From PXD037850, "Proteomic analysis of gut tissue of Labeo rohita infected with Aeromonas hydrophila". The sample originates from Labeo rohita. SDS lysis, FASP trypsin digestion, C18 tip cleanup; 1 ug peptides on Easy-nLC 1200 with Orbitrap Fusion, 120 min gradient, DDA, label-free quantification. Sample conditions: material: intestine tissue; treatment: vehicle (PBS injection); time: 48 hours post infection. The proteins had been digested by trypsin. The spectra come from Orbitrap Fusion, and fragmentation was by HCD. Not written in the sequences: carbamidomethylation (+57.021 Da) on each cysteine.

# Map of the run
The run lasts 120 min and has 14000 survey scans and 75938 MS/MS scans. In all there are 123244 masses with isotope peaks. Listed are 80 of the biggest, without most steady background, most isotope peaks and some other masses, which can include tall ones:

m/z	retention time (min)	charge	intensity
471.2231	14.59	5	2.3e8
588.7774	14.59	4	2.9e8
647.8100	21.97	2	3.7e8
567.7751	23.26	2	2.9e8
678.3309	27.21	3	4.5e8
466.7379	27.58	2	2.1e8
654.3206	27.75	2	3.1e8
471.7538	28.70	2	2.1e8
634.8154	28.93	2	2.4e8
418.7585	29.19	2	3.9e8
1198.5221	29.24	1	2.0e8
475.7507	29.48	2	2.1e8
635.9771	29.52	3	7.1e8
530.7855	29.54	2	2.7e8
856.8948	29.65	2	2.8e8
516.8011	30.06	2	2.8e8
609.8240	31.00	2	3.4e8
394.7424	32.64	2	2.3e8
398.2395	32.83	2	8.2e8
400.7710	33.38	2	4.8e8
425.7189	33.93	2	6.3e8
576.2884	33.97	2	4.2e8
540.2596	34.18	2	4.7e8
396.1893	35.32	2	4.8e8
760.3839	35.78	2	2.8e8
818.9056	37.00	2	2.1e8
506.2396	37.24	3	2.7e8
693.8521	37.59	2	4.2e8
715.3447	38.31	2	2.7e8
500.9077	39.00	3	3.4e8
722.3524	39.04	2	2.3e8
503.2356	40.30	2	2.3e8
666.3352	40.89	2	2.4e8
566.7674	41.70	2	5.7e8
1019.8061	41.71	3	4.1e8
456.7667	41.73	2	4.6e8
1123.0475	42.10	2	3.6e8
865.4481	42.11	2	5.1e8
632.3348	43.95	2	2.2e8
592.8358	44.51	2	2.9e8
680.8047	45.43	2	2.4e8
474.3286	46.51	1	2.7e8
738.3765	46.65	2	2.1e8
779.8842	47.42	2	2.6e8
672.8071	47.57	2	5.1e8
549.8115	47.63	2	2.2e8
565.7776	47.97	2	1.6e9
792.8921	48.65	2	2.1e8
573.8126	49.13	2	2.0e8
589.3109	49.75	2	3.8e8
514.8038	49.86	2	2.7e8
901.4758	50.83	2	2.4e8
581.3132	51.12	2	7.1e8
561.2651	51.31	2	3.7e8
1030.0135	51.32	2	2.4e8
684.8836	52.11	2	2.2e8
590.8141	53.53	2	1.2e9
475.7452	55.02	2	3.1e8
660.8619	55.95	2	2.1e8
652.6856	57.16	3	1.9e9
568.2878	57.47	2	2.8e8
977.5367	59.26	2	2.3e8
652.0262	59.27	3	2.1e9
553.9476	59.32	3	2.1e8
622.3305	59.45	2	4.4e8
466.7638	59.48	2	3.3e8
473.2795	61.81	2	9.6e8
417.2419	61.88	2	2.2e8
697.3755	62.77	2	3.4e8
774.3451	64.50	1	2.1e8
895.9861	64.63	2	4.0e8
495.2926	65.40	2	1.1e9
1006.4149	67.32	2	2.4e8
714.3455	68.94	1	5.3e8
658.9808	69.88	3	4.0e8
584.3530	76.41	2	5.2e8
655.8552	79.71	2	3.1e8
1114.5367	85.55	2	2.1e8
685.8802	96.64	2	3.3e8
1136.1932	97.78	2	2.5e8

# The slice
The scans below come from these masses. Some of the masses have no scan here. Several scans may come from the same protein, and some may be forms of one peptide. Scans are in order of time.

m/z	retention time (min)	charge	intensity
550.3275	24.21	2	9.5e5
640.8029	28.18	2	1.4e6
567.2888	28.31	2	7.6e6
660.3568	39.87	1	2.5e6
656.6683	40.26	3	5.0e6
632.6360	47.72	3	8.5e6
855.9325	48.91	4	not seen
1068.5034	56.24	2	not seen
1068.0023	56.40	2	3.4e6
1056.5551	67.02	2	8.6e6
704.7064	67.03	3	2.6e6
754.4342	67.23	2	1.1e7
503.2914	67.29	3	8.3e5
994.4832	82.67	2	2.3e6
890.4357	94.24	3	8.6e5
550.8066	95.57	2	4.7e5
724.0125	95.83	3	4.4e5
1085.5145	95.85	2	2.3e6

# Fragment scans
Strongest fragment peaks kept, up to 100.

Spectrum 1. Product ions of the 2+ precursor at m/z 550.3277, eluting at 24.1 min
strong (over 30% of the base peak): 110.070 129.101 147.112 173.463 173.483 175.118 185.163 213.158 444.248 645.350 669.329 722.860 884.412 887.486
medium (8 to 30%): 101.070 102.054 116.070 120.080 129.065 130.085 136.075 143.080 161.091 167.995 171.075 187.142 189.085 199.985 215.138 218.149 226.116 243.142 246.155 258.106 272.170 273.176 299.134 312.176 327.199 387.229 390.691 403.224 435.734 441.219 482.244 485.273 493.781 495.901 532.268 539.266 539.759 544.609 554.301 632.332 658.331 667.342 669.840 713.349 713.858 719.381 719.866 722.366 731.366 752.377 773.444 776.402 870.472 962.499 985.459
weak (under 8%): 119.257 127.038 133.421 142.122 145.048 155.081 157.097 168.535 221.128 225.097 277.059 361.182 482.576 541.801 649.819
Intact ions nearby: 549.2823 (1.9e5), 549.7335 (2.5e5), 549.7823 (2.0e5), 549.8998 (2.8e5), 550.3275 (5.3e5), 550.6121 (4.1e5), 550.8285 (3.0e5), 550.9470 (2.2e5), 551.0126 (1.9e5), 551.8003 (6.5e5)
Candidate sequences: {"LVNKLENAAK": "confident, 99%"}
Source protein: Talin-1 isoform X1 (ROHU_010429, A0A498LW71)
Ion assignments:
| m/z | ion |
|---|---|
| 102.054 | imm(E) |
| 129.101 | y1-H2O |
| 130.085 | y1-NH3 |
| 147.112 | y1 |
| 185.163 | a2 |
| 213.158 | b2 |
| 218.149 | y2 |
| 327.199 | b3 |
| 387.229 | y7^2 |
| 403.224 | y4 |
| 435.734 | y8-NH3^2 |
| 444.248 | y8^2 |
| 485.273 | y9-NH3^2 |
| 493.781 | y9^2 |
| 532.268 | y5 |
| 645.350 | y6 |
| 773.444 | y7 |
| 887.486 | y8 |

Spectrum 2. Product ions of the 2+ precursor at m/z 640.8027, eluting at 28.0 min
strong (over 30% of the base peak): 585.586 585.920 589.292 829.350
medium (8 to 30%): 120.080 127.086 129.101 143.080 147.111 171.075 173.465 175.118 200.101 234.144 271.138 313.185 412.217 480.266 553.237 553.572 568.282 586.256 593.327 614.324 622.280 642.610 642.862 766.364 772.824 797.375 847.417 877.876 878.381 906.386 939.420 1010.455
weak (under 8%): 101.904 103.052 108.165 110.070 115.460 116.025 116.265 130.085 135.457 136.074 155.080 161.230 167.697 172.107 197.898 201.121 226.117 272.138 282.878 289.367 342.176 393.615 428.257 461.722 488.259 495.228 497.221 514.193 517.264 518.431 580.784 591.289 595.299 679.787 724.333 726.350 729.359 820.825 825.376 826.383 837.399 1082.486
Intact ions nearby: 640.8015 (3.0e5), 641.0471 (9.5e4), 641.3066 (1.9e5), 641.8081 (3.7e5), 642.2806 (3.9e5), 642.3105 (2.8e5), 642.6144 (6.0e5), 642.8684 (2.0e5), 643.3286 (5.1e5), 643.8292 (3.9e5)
Candidate sequences: {"(carb)-GVAANTEDPHAR": "likely, 75%", "another sequence or form": "unlikely, 25%"}
Source protein: Talin-1 isoform X1 (ROHU_010429, A0A498LW71), if the peptide is right
Ion assignments:
| m/z | ion |
|---|---|
| 110.070 | imm(H) |
| 172.107 | a2 |
| 175.118 | y1 |
| 200.101 | b2 |
| 271.138 | b3 |
| 342.176 | b4 |
| 480.266 | y4 |
| 497.221 | y9-NH3^2 |
| 595.299 | y5 |
| 724.333 | y6 |
| 825.376 | y7 |
| 939.420 | y8 |
| 1010.455 | y9 |

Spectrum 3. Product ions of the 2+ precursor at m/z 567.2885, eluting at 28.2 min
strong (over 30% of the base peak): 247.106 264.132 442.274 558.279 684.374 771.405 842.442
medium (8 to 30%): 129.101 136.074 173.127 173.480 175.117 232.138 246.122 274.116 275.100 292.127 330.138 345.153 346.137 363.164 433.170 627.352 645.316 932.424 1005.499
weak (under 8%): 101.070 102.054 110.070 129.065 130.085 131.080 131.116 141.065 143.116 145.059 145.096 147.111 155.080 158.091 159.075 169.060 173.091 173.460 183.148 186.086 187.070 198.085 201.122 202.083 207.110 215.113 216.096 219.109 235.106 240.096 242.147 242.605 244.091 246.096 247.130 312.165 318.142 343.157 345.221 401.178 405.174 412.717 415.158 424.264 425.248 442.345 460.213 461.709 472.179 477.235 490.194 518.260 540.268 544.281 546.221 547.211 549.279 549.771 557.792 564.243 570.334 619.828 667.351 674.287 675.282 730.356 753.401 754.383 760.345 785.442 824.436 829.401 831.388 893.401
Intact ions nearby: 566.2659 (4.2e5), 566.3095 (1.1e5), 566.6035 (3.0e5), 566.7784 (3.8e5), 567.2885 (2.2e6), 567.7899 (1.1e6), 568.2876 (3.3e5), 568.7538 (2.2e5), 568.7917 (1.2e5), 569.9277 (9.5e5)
Candidate sequences: {"QYASGGQPIGR": "confident, 99%"}
Source protein: Talin-1 isoform X1 (ROHU_010429, A0A498LW71)
Ion assignments:
| m/z | ion |
|---|---|
| 101.070 | a1 |
| 131.080 | AS-CO internal |
| 136.074 | imm(Y) |
| 141.065 | AS-H2O internal |
| 145.059 | SG internal |
| 158.091 | y1-NH3 |
| 159.075 | AS internal |
| 175.117 | y1 |
| 186.086 | GQ internal |
| 198.085 | ASG-H2O internal |
| 202.083 | SGG internal |
| 207.110 | YA-CO internal |
| 215.113 | y2-NH3 |
| 216.096 | ASG internal |
| 232.138 | y2 |
| 235.106 | YA internal |
| 264.132 | a2 |
| 274.116 | b2-H2O |
| 275.100 | b2-NH3 |
| 292.127 | b2 |
| 330.138 | SGGQ internal |
| 345.153 | b3-H2O |
| 345.221 | y3 |
| 346.137 | b3-NH3 |
| 363.164 | b3 |
| 412.717 | y9-H2O^2 |
| 424.264 | y4-H2O |
| 425.248 | y4-NH3 |
| 433.170 | b4-NH3 |
| 442.274 | y4 |
| 490.194 | b5-NH3 |
| 546.221 | b6-H2O |
| 547.211 | b6-NH3 |
| 558.279 | p-H2O^2 |
| 564.243 | b6 |
| 570.334 | y5 |
| 627.352 | y6 |
| 667.351 | y7-NH3 |
| 674.287 | b7-H2O |
| 684.374 | y7 |
| 753.401 | y8-H2O |
| 754.383 | y8-NH3 |
| 771.405 | y8 |
| 824.436 | y9-H2O |
| 842.442 | y9 |
| 1005.499 | y10 |

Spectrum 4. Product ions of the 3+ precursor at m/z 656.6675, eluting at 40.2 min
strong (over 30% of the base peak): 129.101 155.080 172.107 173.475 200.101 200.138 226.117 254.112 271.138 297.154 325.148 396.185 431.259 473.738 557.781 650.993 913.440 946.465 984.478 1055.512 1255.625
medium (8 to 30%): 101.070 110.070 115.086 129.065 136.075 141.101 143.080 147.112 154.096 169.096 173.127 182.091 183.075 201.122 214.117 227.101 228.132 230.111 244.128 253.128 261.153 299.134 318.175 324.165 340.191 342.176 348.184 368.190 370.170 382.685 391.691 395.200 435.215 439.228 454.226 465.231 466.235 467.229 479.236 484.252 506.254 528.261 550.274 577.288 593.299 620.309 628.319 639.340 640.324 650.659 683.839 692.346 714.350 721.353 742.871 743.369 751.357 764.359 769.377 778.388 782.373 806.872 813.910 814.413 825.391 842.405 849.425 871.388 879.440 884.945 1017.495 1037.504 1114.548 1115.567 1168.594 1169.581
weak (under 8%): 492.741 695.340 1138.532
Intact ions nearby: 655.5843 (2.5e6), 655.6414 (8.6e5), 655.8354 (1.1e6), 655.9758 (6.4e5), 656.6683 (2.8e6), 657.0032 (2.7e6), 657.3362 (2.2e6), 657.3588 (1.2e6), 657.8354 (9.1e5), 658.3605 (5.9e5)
Candidate sequences: {"QAAAAATQSIAAAQHAASSNK": "confident, 99%"}
Source protein: Talin-1 isoform X1 (ROHU_010429, A0A498LW71)
Ion assignments:
| m/z | ion |
|---|---|
| 101.070 | a1 |
| 110.070 | imm(H) |
| 115.086 | AA-CO internal |
| 129.101 | y1-H2O |
| 143.080 | AA internal |
| 147.112 | y1 |
| 172.107 | a2 |
| 173.127 | SI-CO internal |
| 182.091 | b2-H2O |
| 183.075 | b2-NH3 |
| 200.101 | b2 |
| 201.122 | SI internal |
| 214.117 | AAA internal |
| 230.111 | TQ internal |
| 244.128 | y2-NH3 |
| 253.128 | b3-H2O |
| 254.112 | b3-NH3 |
| 261.153 | y2 |
| 271.138 | b3 |
| 324.165 | b4-H2O |
| 325.148 | b4-NH3 |
| 342.176 | b4 |
| 348.184 | y3 |
| 395.200 | b5-H2O |
| 396.185 | b5-NH3 |
| 435.215 | y4 |
| 466.235 | b6-H2O |
| 484.252 | b6 |
| 492.741 | y10^2 |
| 506.254 | y5 |
| 528.261 | y11^2 |
| 577.288 | y6 |
| 628.319 | y13^2 |
| 650.659 | p-H2O^3 |
| 650.993 | p-NH3^3 |
| 683.839 | y14-NH3^2 |
| 692.346 | y14^2 |
| 695.340 | b8-H2O |
| 714.350 | y7 |
| 742.871 | y15^2 |
| 743.369 | y15^2 isotope |
| 769.377 | y16-H2O^2 |
| 778.388 | y16^2 |
| 782.373 | b9-H2O |
| 813.910 | y17^2 |
| 814.413 | y17^2 isotope |
| 842.405 | y8 |
| 849.425 | y18^2 |
| 884.945 | y19^2 |
| 913.440 | y9 |
| 984.478 | y10 |
| 1037.504 | y11-H2O |
| 1055.512 | y11 |
| 1168.594 | y12 |
| 1255.625 | y13 |

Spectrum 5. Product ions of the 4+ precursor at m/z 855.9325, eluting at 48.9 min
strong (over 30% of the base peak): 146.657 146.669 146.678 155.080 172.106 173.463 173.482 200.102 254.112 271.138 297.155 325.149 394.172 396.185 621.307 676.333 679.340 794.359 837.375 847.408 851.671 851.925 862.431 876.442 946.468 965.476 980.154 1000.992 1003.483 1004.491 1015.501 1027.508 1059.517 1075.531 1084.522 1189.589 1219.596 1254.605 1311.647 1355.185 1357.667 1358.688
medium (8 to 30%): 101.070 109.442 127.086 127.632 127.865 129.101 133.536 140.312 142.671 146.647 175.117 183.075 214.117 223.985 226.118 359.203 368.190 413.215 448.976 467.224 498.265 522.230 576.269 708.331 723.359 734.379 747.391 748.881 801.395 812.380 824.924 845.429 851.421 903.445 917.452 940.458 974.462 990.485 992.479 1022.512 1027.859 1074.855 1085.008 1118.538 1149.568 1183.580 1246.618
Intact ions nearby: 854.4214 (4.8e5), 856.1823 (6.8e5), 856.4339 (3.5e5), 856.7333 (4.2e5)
Compared with scan 4, the neutral mass is about 1452.72 Da heavier. Shared peaks include scan 4's b2 and b3. Shifted by that mass, divided by the ion's charge: scan 4's y11^2 to 1254.605 (y24^2 here).
Candidate sequences: {"QAAAAATQSIAAAQHAASSNKNPAAQQQLVQSCK": "probable, 90%"}
Source protein: Talin-1 isoform X1 (ROHU_010429, A0A498LW71)
Ion assignments:
| m/z | ion |
|---|---|
| 101.070 | a1 |
| 129.101 | y1-H2O |
| 172.106 | a2 |
| 183.075 | b2-NH3 |
| 200.102 | b2 |
| 214.117 | AAA internal |
| 254.112 | b3-NH3 |
| 271.138 | b3 |
| 325.149 | b4-NH3 |
| 368.190 | PAAQ internal |
| 394.172 | y3 |
| 396.185 | b5-NH3 |
| 413.215 | b5 |
| 467.224 | b6-NH3 |
| 498.265 | QQQL internal |
| 522.230 | y4 |
| 621.307 | y5 |
| 679.340 | y12^2 |
| 723.359 | b16-NH3^2 |
| 734.379 | y6 |
| 851.421 | p-H2O^4 |
| 851.671 | p-NH3^4 |
| 851.925 | p-NH3^4 isotope |
| 862.431 | y7 |
| 903.445 | y26^3 |
| 990.485 | y8 |
| 1003.483 | y29^3 |
| 1015.501 | y19^2 |
| 1075.531 | y20-NH3^2 |
| 1118.538 | y9 |
| 1183.580 | y22^2 |
| 1189.589 | y10 |
| 1254.605 | y24^2 |
| 1357.667 | y12 |

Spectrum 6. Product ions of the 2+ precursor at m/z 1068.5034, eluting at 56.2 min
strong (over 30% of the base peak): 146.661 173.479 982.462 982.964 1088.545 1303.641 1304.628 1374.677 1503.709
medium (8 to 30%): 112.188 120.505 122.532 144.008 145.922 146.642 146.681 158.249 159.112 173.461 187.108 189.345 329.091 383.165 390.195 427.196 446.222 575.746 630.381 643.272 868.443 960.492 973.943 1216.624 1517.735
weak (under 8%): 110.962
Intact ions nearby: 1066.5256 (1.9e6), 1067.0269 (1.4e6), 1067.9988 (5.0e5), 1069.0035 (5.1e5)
Candidate sequences: {"SVEGCVEASQGATNDEQLLK at M+1": "probable, 90%"}
Source protein: Talin-1 isoform X1 (ROHU_010429, A0A498LW71)
Ion assignments:
| m/z | ion |
|---|---|
| 159.112 | a2 |
| 187.108 | b2 |
| 630.381 | y5 |
| 960.492 | y8 |
| 1088.545 | y10 |
| 1216.624 | y11 |
| 1303.641 | y12 |
| 1374.677 | y13 |
| 1503.709 | y14 |

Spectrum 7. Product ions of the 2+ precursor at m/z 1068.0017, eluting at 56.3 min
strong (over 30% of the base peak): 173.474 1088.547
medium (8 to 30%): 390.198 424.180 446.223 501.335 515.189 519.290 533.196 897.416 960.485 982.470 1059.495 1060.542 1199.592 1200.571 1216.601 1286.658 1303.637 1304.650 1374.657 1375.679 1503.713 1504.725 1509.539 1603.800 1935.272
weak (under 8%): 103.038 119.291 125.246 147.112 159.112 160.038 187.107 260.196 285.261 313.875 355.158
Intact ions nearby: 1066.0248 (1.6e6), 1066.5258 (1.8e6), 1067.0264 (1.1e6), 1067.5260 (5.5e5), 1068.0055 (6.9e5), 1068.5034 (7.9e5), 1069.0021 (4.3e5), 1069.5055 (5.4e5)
Candidate sequences: {"SVEGCVEASQGATNDEQLLK": "confident, 99%"}
Source protein: Talin-1 isoform X1 (ROHU_010429, A0A498LW71)
Ion assignments:
| m/z | ion |
|---|---|
| 147.112 | y1 |
| 159.112 | a2 |
| 187.107 | b2 |
| 260.196 | y2 |
| 355.158 | b4-H2O |
| 501.335 | y4 |
| 515.189 | b5-H2O |
| 533.196 | b5 |
| 960.485 | y8 |
| 1059.495 | p-NH3^2 |
| 1088.547 | y10 |
| 1199.592 | y11-NH3 |
| 1216.601 | y11 |
| 1303.637 | y12 |
| 1374.657 | y13 |
| 1503.713 | y14 |
| 1504.725 | y14 isotope |

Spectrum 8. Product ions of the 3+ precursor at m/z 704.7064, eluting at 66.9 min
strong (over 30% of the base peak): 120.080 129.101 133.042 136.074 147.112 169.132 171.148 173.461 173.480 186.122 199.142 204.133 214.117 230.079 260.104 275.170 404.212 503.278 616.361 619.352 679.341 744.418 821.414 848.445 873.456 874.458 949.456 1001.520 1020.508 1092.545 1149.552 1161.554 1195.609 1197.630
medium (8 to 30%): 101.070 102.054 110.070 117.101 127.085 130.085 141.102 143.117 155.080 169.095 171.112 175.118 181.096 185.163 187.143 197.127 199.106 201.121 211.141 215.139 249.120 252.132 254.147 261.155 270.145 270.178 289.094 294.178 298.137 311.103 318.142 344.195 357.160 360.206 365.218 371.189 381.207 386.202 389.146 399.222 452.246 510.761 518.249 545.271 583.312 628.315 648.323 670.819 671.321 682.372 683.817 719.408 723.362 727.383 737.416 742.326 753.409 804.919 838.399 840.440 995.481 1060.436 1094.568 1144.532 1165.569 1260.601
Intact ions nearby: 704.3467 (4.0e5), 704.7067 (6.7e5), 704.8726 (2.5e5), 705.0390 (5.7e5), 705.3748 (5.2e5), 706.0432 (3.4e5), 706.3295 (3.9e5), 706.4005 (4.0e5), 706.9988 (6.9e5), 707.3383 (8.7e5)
Candidate sequences: {"VVAPTISSPVCQEQLVEAGK": "confident, 99%"}
Source protein: Talin-1 isoform X1 (ROHU_010429, A0A498LW71)
Ion assignments:
| m/z | ion |
|---|---|
| 101.070 | imm(Q) |
| 102.054 | imm(E) |
| 129.101 | y1-H2O |
| 130.085 | y1-NH3 |
| 133.042 | imm(C(cam)) |
| 147.112 | y1 |
| 171.148 | a2 |
| 186.122 | y2-H2O |
| 199.142 | b2 |
| 204.133 | y2 |
| 252.132 | APT-H2O internal |
| 270.145 | APT internal |
| 270.178 | b3 |
| 275.170 | y3 |
| 371.189 | EQL internal |
| 386.202 | y4-H2O |
| 399.222 | PTIS internal |
| 404.212 | y4 |
| 503.278 | y5 |
| 616.361 | y6 |
| 670.819 | y12-NH3^2 |
| 671.321 | y12-NH3^2 isotope |
| 679.341 | y12^2 |
| 737.416 | b8-H2O |
| 744.418 | y7 |
| 873.456 | y8 |
| 874.458 | y8 isotope |
| 1001.520 | y9 |
| 1144.532 | y10-NH3 |
| 1161.554 | y10 |

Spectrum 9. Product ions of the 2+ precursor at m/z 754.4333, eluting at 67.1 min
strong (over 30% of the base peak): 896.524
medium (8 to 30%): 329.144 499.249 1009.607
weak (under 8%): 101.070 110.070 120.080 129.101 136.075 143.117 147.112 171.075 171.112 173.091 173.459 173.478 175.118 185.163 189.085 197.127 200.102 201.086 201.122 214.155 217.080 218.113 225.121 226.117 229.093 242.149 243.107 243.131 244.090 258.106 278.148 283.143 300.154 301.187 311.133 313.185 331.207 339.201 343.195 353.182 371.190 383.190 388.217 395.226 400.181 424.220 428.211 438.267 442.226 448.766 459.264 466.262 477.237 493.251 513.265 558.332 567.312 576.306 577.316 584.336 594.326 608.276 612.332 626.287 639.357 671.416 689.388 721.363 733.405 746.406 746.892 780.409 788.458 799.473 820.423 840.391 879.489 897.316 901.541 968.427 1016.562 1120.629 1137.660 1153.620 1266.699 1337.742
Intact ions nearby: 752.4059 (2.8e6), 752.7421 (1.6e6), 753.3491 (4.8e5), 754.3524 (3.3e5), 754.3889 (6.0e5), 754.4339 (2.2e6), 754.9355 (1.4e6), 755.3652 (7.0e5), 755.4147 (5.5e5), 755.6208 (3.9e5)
Candidate sequences: {"AVAEQIPQLVQGVR": "confident, 99%"}
Source protein: Talin-1 isoform X1 (ROHU_010429, A0A498LW71)
Ion assignments:
| m/z | ion |
|---|---|
| 101.070 | imm(Q) |
| 143.117 | a2 |
| 171.112 | b2 |
| 173.091 | AE-CO internal |
| 175.118 | y1 |
| 201.086 | AE internal |
| 214.155 | a3 |
| 226.117 | PQ internal |
| 242.149 | b3 |
| 258.106 | EQ internal |
| 300.154 | VAE internal |
| 311.133 | AEQ-H2O internal |
| 329.144 | AEQ internal |
| 331.207 | y3 |
| 339.201 | QIP internal |
| 343.195 | a4 |
| 353.182 | b4-H2O |
| 371.190 | b4 |
| 428.211 | VAEQ internal |
| 438.267 | PQLV internal |
| 442.226 | AEQI internal |
| 448.766 | y8^2 |
| 459.264 | y4 |
| 499.249 | b5 |
| 558.332 | y5 |
| 584.336 | a6 |
| 594.326 | b6-H2O |
| 612.332 | b6 |
| 671.416 | y6 |
| 799.473 | y7 |
| 896.524 | y8 |
| 1009.607 | y9 |
| 1120.629 | y10-NH3 |
| 1137.660 | y10 |
| 1266.699 | y11 |
| 1337.742 | y12 |

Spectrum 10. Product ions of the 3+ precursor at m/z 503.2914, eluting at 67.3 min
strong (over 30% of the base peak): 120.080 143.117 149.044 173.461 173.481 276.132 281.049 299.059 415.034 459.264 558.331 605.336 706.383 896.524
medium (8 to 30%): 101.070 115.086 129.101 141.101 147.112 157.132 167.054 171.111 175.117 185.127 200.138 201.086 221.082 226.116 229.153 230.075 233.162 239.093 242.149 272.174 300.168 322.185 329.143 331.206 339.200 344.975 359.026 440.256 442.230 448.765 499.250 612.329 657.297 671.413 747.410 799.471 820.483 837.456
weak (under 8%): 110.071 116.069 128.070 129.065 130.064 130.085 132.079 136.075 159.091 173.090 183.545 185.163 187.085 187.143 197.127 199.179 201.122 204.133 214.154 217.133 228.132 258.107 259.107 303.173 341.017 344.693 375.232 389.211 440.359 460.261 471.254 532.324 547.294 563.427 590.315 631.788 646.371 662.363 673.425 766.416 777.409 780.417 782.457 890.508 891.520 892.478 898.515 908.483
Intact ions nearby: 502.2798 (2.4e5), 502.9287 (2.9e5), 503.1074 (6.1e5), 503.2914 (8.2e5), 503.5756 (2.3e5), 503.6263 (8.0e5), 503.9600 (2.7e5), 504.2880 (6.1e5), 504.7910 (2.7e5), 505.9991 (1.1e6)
The same neutral mass as scan 9, at another charge and at about the same time. The peaks in common include scan 9's y1, y3, y4, y5, y6, y7, y8 and y8^2.
Candidate sequences: {"AVAEQIPQLVQGVR": "confident, 99%"}
Source protein: Talin-1 isoform X1 (ROHU_010429, A0A498LW71)
Ion assignments:
| m/z | ion |
|---|---|
| 101.070 | imm(Q) |
| 143.117 | a2 |
| 171.111 | b2 |
| 175.117 | y1 |
| 214.154 | a3 |
| 242.149 | b3 |
| 329.143 | AEQ internal |
| 331.206 | y3 |
| 339.200 | QIP internal |
| 440.256 | y8-NH3^2 |
| 448.765 | y8^2 |
| 459.264 | y4 |
| 471.254 | a5 |
| 499.250 | b5 |
| 558.331 | y5 |
| 612.329 | b6 |
| 671.413 | y6 |
| 799.471 | y7 |
| 896.524 | y8 |

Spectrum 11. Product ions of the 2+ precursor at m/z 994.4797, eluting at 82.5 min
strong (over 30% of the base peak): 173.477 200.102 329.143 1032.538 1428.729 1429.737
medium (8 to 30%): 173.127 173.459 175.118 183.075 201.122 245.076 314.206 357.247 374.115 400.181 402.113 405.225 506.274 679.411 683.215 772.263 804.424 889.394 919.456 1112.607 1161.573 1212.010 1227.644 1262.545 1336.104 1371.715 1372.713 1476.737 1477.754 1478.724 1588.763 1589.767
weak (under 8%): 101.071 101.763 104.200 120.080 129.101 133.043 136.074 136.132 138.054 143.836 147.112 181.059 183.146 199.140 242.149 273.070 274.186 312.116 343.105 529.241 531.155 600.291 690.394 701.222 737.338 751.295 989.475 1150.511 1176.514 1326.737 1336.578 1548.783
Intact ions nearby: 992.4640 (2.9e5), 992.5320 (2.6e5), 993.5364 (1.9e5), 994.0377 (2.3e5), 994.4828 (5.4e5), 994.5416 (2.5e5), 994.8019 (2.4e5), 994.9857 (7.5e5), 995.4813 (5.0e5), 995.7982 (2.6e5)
Candidate sequences: {"AQEACGPLEIDNALTMVR": "confident, 99%"}
Source protein: Talin-1 isoform X1 (ROHU_010429, A0A498LW71)
Ion assignments:
| m/z | ion |
|---|---|
| 101.071 | imm(Q) |
| 133.043 | imm(C(cam)) |
| 175.118 | y1 |
| 183.075 | b2-NH3 |
| 200.102 | b2 |
| 274.186 | y2 |
| 312.116 | b3-NH3 |
| 329.143 | b3 |
| 400.181 | b4 |
| 405.225 | y3 |
| 506.274 | y4 |
| 690.394 | y6 |
| 804.424 | y7 |
| 919.456 | y8 |
| 1032.538 | y9 |
| 1161.573 | y10 |
| 1371.715 | y12 |
| 1372.713 | y12 isotope |
| 1428.729 | y13 |
| 1429.737 | y13 isotope |
| 1588.763 | y14 |
| 1589.767 | y14 isotope |

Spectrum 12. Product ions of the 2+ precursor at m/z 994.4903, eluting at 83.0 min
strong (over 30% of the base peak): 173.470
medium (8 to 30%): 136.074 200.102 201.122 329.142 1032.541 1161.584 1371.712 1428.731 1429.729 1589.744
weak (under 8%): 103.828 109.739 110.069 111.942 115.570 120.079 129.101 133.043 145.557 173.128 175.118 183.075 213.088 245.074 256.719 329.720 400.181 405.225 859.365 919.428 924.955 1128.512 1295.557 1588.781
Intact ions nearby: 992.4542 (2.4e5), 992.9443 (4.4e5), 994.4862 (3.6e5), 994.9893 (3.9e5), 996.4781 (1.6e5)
Same precursor as scan 11. The peaks in common include scan 11's b4, y1, y3, y9, y10, y12, y13 and y14.
Candidate sequences: {"AQEACGPLEIDNALTMVR": "probable, 90%"}
Source protein: Talin-1 isoform X1 (ROHU_010429, A0A498LW71)
Ion assignments:
| m/z | ion |
|---|---|
| 133.043 | imm(C(cam)) |
| 175.118 | y1 |
| 183.075 | b2-NH3 |
| 200.102 | b2 |
| 329.142 | b3 |
| 400.181 | b4 |
| 405.225 | y3 |
| 1032.541 | y9 |
| 1161.584 | y10 |
| 1371.712 | y12 |
| 1428.731 | y13 |
| 1429.729 | y13 isotope |
| 1588.781 | y14 |

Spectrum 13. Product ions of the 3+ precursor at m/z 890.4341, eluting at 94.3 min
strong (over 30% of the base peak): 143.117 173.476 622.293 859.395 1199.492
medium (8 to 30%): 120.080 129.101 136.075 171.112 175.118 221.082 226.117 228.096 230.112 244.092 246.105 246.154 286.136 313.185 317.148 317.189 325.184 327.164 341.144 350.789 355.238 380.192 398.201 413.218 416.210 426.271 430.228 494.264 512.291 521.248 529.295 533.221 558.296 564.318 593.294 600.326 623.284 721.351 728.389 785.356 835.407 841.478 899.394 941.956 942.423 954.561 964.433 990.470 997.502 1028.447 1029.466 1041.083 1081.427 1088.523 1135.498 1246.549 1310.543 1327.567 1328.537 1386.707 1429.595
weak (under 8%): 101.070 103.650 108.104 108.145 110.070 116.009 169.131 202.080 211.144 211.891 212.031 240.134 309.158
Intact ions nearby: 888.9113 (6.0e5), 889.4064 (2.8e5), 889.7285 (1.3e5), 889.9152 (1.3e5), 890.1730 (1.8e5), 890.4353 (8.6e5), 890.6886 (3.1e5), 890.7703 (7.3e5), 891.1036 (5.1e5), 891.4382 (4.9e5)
Candidate sequences: {"AVSSAIAQLLSEATQGNENYTGM(ox)AAR": "confident, 99%"}
Source protein: Talin-1 isoform X1 (ROHU_010429, A0A498LW71)
Ion assignments:
| m/z | ion |
|---|---|
| 101.070 | imm(Q) |
| 136.075 | imm(Y) |
| 143.117 | a2 |
| 171.112 | b2 |
| 175.118 | y1 |
| 228.096 | SSA-H2O internal |
| 240.134 | b3-H2O |
| 246.105 | SSA internal |
| 246.154 | y2 |
| 313.185 | IAQ internal |
| 317.189 | y3 |
| 327.164 | b4-H2O |
| 398.201 | b5-H2O |
| 416.210 | b5 |
| 426.271 | IAQL internal |
| 521.248 | y5 |
| 529.295 | b6 |
| 558.296 | y6-CH4SO |
| 600.326 | b7 |
| 622.293 | y6 |
| 728.389 | b8 |
| 785.356 | y7 |
| 841.478 | b9 |
| 899.394 | y8 |
| 954.561 | b10 |
| 1028.447 | y9 |
| 1135.498 | y11-CH4SO |
| 1199.492 | y11 |
| 1310.543 | y12-NH3 |
| 1327.567 | y12 |

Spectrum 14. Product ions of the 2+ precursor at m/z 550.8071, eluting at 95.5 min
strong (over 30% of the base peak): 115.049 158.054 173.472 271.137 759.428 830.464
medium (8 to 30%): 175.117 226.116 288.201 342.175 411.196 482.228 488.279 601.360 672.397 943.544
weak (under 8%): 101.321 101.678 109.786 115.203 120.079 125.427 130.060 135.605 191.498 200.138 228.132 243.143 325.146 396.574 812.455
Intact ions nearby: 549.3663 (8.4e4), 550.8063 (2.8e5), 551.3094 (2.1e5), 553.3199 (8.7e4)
Candidate sequences: {"(carb)-NLASALAELR": "probable, 90%"}
Source protein: Talin-1 isoform X1 (ROHU_010429, A0A498LW71)
Ion assignments:
| m/z | ion |
|---|---|
| 130.060 | a1 |
| 158.054 | b1 |
| 175.117 | y1 |
| 243.143 | a2 |
| 271.137 | b2 |
| 288.201 | y2 |
| 325.146 | b3-NH3 |
| 342.175 | b3 |
| 411.196 | b4-H2O |
| 482.228 | b5-H2O |
| 488.279 | y4 |
| 601.360 | y5 |
| 672.397 | y6 |
| 759.428 | y7 |
| 812.455 | y8-H2O |
| 830.464 | y8 |
| 943.544 | y9 |

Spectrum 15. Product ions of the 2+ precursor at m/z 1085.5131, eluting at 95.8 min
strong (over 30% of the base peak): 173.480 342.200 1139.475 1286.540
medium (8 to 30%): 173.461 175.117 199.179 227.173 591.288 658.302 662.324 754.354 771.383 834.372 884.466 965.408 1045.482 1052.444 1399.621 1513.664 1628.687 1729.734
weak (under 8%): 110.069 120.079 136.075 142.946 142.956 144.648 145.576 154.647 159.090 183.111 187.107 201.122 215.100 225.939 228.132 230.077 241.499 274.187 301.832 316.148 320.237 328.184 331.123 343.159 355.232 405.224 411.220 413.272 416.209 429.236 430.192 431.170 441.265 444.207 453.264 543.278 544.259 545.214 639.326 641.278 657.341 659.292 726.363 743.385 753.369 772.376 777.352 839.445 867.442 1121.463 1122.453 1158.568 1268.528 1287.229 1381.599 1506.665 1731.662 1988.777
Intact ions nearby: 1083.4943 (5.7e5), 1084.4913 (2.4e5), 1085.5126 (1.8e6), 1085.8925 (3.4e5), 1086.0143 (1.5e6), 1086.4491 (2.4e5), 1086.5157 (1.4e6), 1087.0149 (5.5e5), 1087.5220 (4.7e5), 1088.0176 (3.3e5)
Candidate sequences: {"ILDVTDNIFSSMGDAGEMVR": "confident, 99%"}
Source protein: Talin-1 isoform X1 (ROHU_010429, A0A498LW71)
Ion assignments:
| m/z | ion |
|---|---|
| 120.079 | imm(F) |
| 175.117 | y1 |
| 183.111 | VT-H2O internal |
| 187.107 | DV-CO internal |
| 199.179 | a2 |
| 201.122 | VT internal |
| 215.100 | DV internal |
| 227.173 | b2 |
| 228.132 | NI internal |
| 230.077 | DN internal |
| 274.187 | y2 |
| 316.148 | DVT internal |
| 328.184 | LDV internal |
| 331.123 | TDN internal |
| 342.200 | b3 |
| 343.159 | DNI internal |
| 405.224 | y3 |
| 413.272 | a4 |
| 430.192 | VTDN internal |
| 441.265 | b4 |
| 444.207 | TDNI internal |
| 591.288 | y5 |
| 639.326 | b6-H2O |
| 657.341 | b6 |
| 662.324 | y6 |
| 743.385 | a7 |
| 753.369 | b7-H2O |
| 754.354 | b7-NH3 |
| 771.383 | b7 |
| 777.352 | y7 |
| 834.372 | y8 |
| 867.442 | b8-NH3 |
| 884.466 | b8 |
| 965.408 | y9 |
| 1052.444 | y10 |
| 1121.463 | y11-H2O |
| 1122.453 | y11-NH3 |
| 1139.475 | y11 |
| 1268.528 | y12-H2O |
| 1286.540 | y12 |
| 1399.621 | y13 |
| 1513.664 | y14 |
| 1628.687 | y15 |
| 1729.734 | y16 |

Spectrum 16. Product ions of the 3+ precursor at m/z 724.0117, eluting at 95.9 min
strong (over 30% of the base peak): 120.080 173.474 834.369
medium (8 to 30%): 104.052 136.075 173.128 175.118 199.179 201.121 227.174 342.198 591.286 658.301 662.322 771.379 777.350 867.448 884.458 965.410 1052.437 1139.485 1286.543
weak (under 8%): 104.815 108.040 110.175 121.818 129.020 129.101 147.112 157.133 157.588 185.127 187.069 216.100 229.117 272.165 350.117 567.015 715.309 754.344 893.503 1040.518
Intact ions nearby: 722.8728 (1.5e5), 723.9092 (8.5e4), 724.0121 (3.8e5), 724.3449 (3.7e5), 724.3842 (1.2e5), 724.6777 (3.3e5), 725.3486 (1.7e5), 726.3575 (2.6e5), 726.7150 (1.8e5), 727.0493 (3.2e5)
Same neutral mass as scan 15, at another charge and at about the same time. The peaks in common include that scan's y5, y6, y7, y8, y9, y10, y11 and y12.
Candidate sequences: {"ILDVTDNIFSSMGDAGEMVR": "confident, 99%"}
Source protein: Talin-1 isoform X1 (ROHU_010429, A0A498LW71)
Ion assignments:
| m/z | ion |
|---|---|
| 104.052 | imm(M) |
| 120.080 | imm(F) |
| 173.128 | VT-CO internal |
| 175.118 | y1 |
| 187.069 | DA internal |
| 199.179 | a2 |
| 201.121 | VT internal |
| 227.174 | b2 |
| 229.117 | LD internal |
| 342.198 | b3 |
| 591.286 | y5 |
| 662.322 | y6 |
| 754.344 | b7-NH3 |
| 771.379 | b7 |
| 777.350 | y7 |
| 834.369 | y8 |
| 867.448 | b8-NH3 |
| 884.458 | b8 |
| 965.410 | y9 |
| 1052.437 | y10 |
| 1139.485 | y11 |
| 1286.543 | y12 |

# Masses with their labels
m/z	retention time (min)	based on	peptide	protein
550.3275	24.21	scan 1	LVNKLENAAK	Talin-1 isoform X1 (A0A498LW71)
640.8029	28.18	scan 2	(carb)-GVAANTEDPHAR (uncertain)	Talin-1 isoform X1 (A0A498LW71), if the peptide is right
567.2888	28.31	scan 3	QYASGGQPIGR	Talin-1 isoform X1 (A0A498LW71)
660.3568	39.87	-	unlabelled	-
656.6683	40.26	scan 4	QAAAAATQSIAAAQHAASSNK	Talin-1 isoform X1 (A0A498LW71)
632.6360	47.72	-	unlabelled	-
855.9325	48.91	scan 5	QAAAAATQSIAAAQHAASSNKNPAAQQQLVQSCK	Talin-1 isoform X1 (A0A498LW71)
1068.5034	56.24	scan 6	SVEGCVEASQGATNDEQLLK at M+1	Talin-1 isoform X1 (A0A498LW71)
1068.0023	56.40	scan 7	SVEGCVEASQGATNDEQLLK	Talin-1 isoform X1 (A0A498LW71)
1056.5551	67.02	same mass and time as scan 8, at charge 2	VVAPTISSPVCQEQLVEAGK	Talin-1 isoform X1 (A0A498LW71)
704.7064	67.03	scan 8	VVAPTISSPVCQEQLVEAGK	Talin-1 isoform X1 (A0A498LW71)
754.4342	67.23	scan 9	AVAEQIPQLVQGVR	Talin-1 isoform X1 (A0A498LW71)
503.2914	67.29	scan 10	AVAEQIPQLVQGVR	Talin-1 isoform X1 (A0A498LW71)
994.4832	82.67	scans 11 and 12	AQEACGPLEIDNALTMVR	Talin-1 isoform X1 (A0A498LW71)
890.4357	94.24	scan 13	AVSSAIAQLLSEATQGNENYTGM(ox)AAR	Talin-1 isoform X1 (A0A498LW71)
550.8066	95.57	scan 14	(carb)-NLASALAELR	Talin-1 isoform X1 (A0A498LW71)
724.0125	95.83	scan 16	ILDVTDNIFSSMGDAGEMVR	Talin-1 isoform X1 (A0A498LW71)
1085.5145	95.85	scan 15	ILDVTDNIFSSMGDAGEMVR	Talin-1 isoform X1 (A0A498LW71)

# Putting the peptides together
- Scans 1, 3, 4, 5, 6, 7, 8, 9, 10, 11, 12, 13, 14, 15 and 16: 11 peptides of Talin-1 isoform X1 (ROHU_010429, A0A498LW71). These scans cover residues 689-708, 713-732, 754-764, 772-791, 880-937, 992-1001, 1007-1024 and 1057-1082 of its 2491 residues. Scan 2 may belong here too.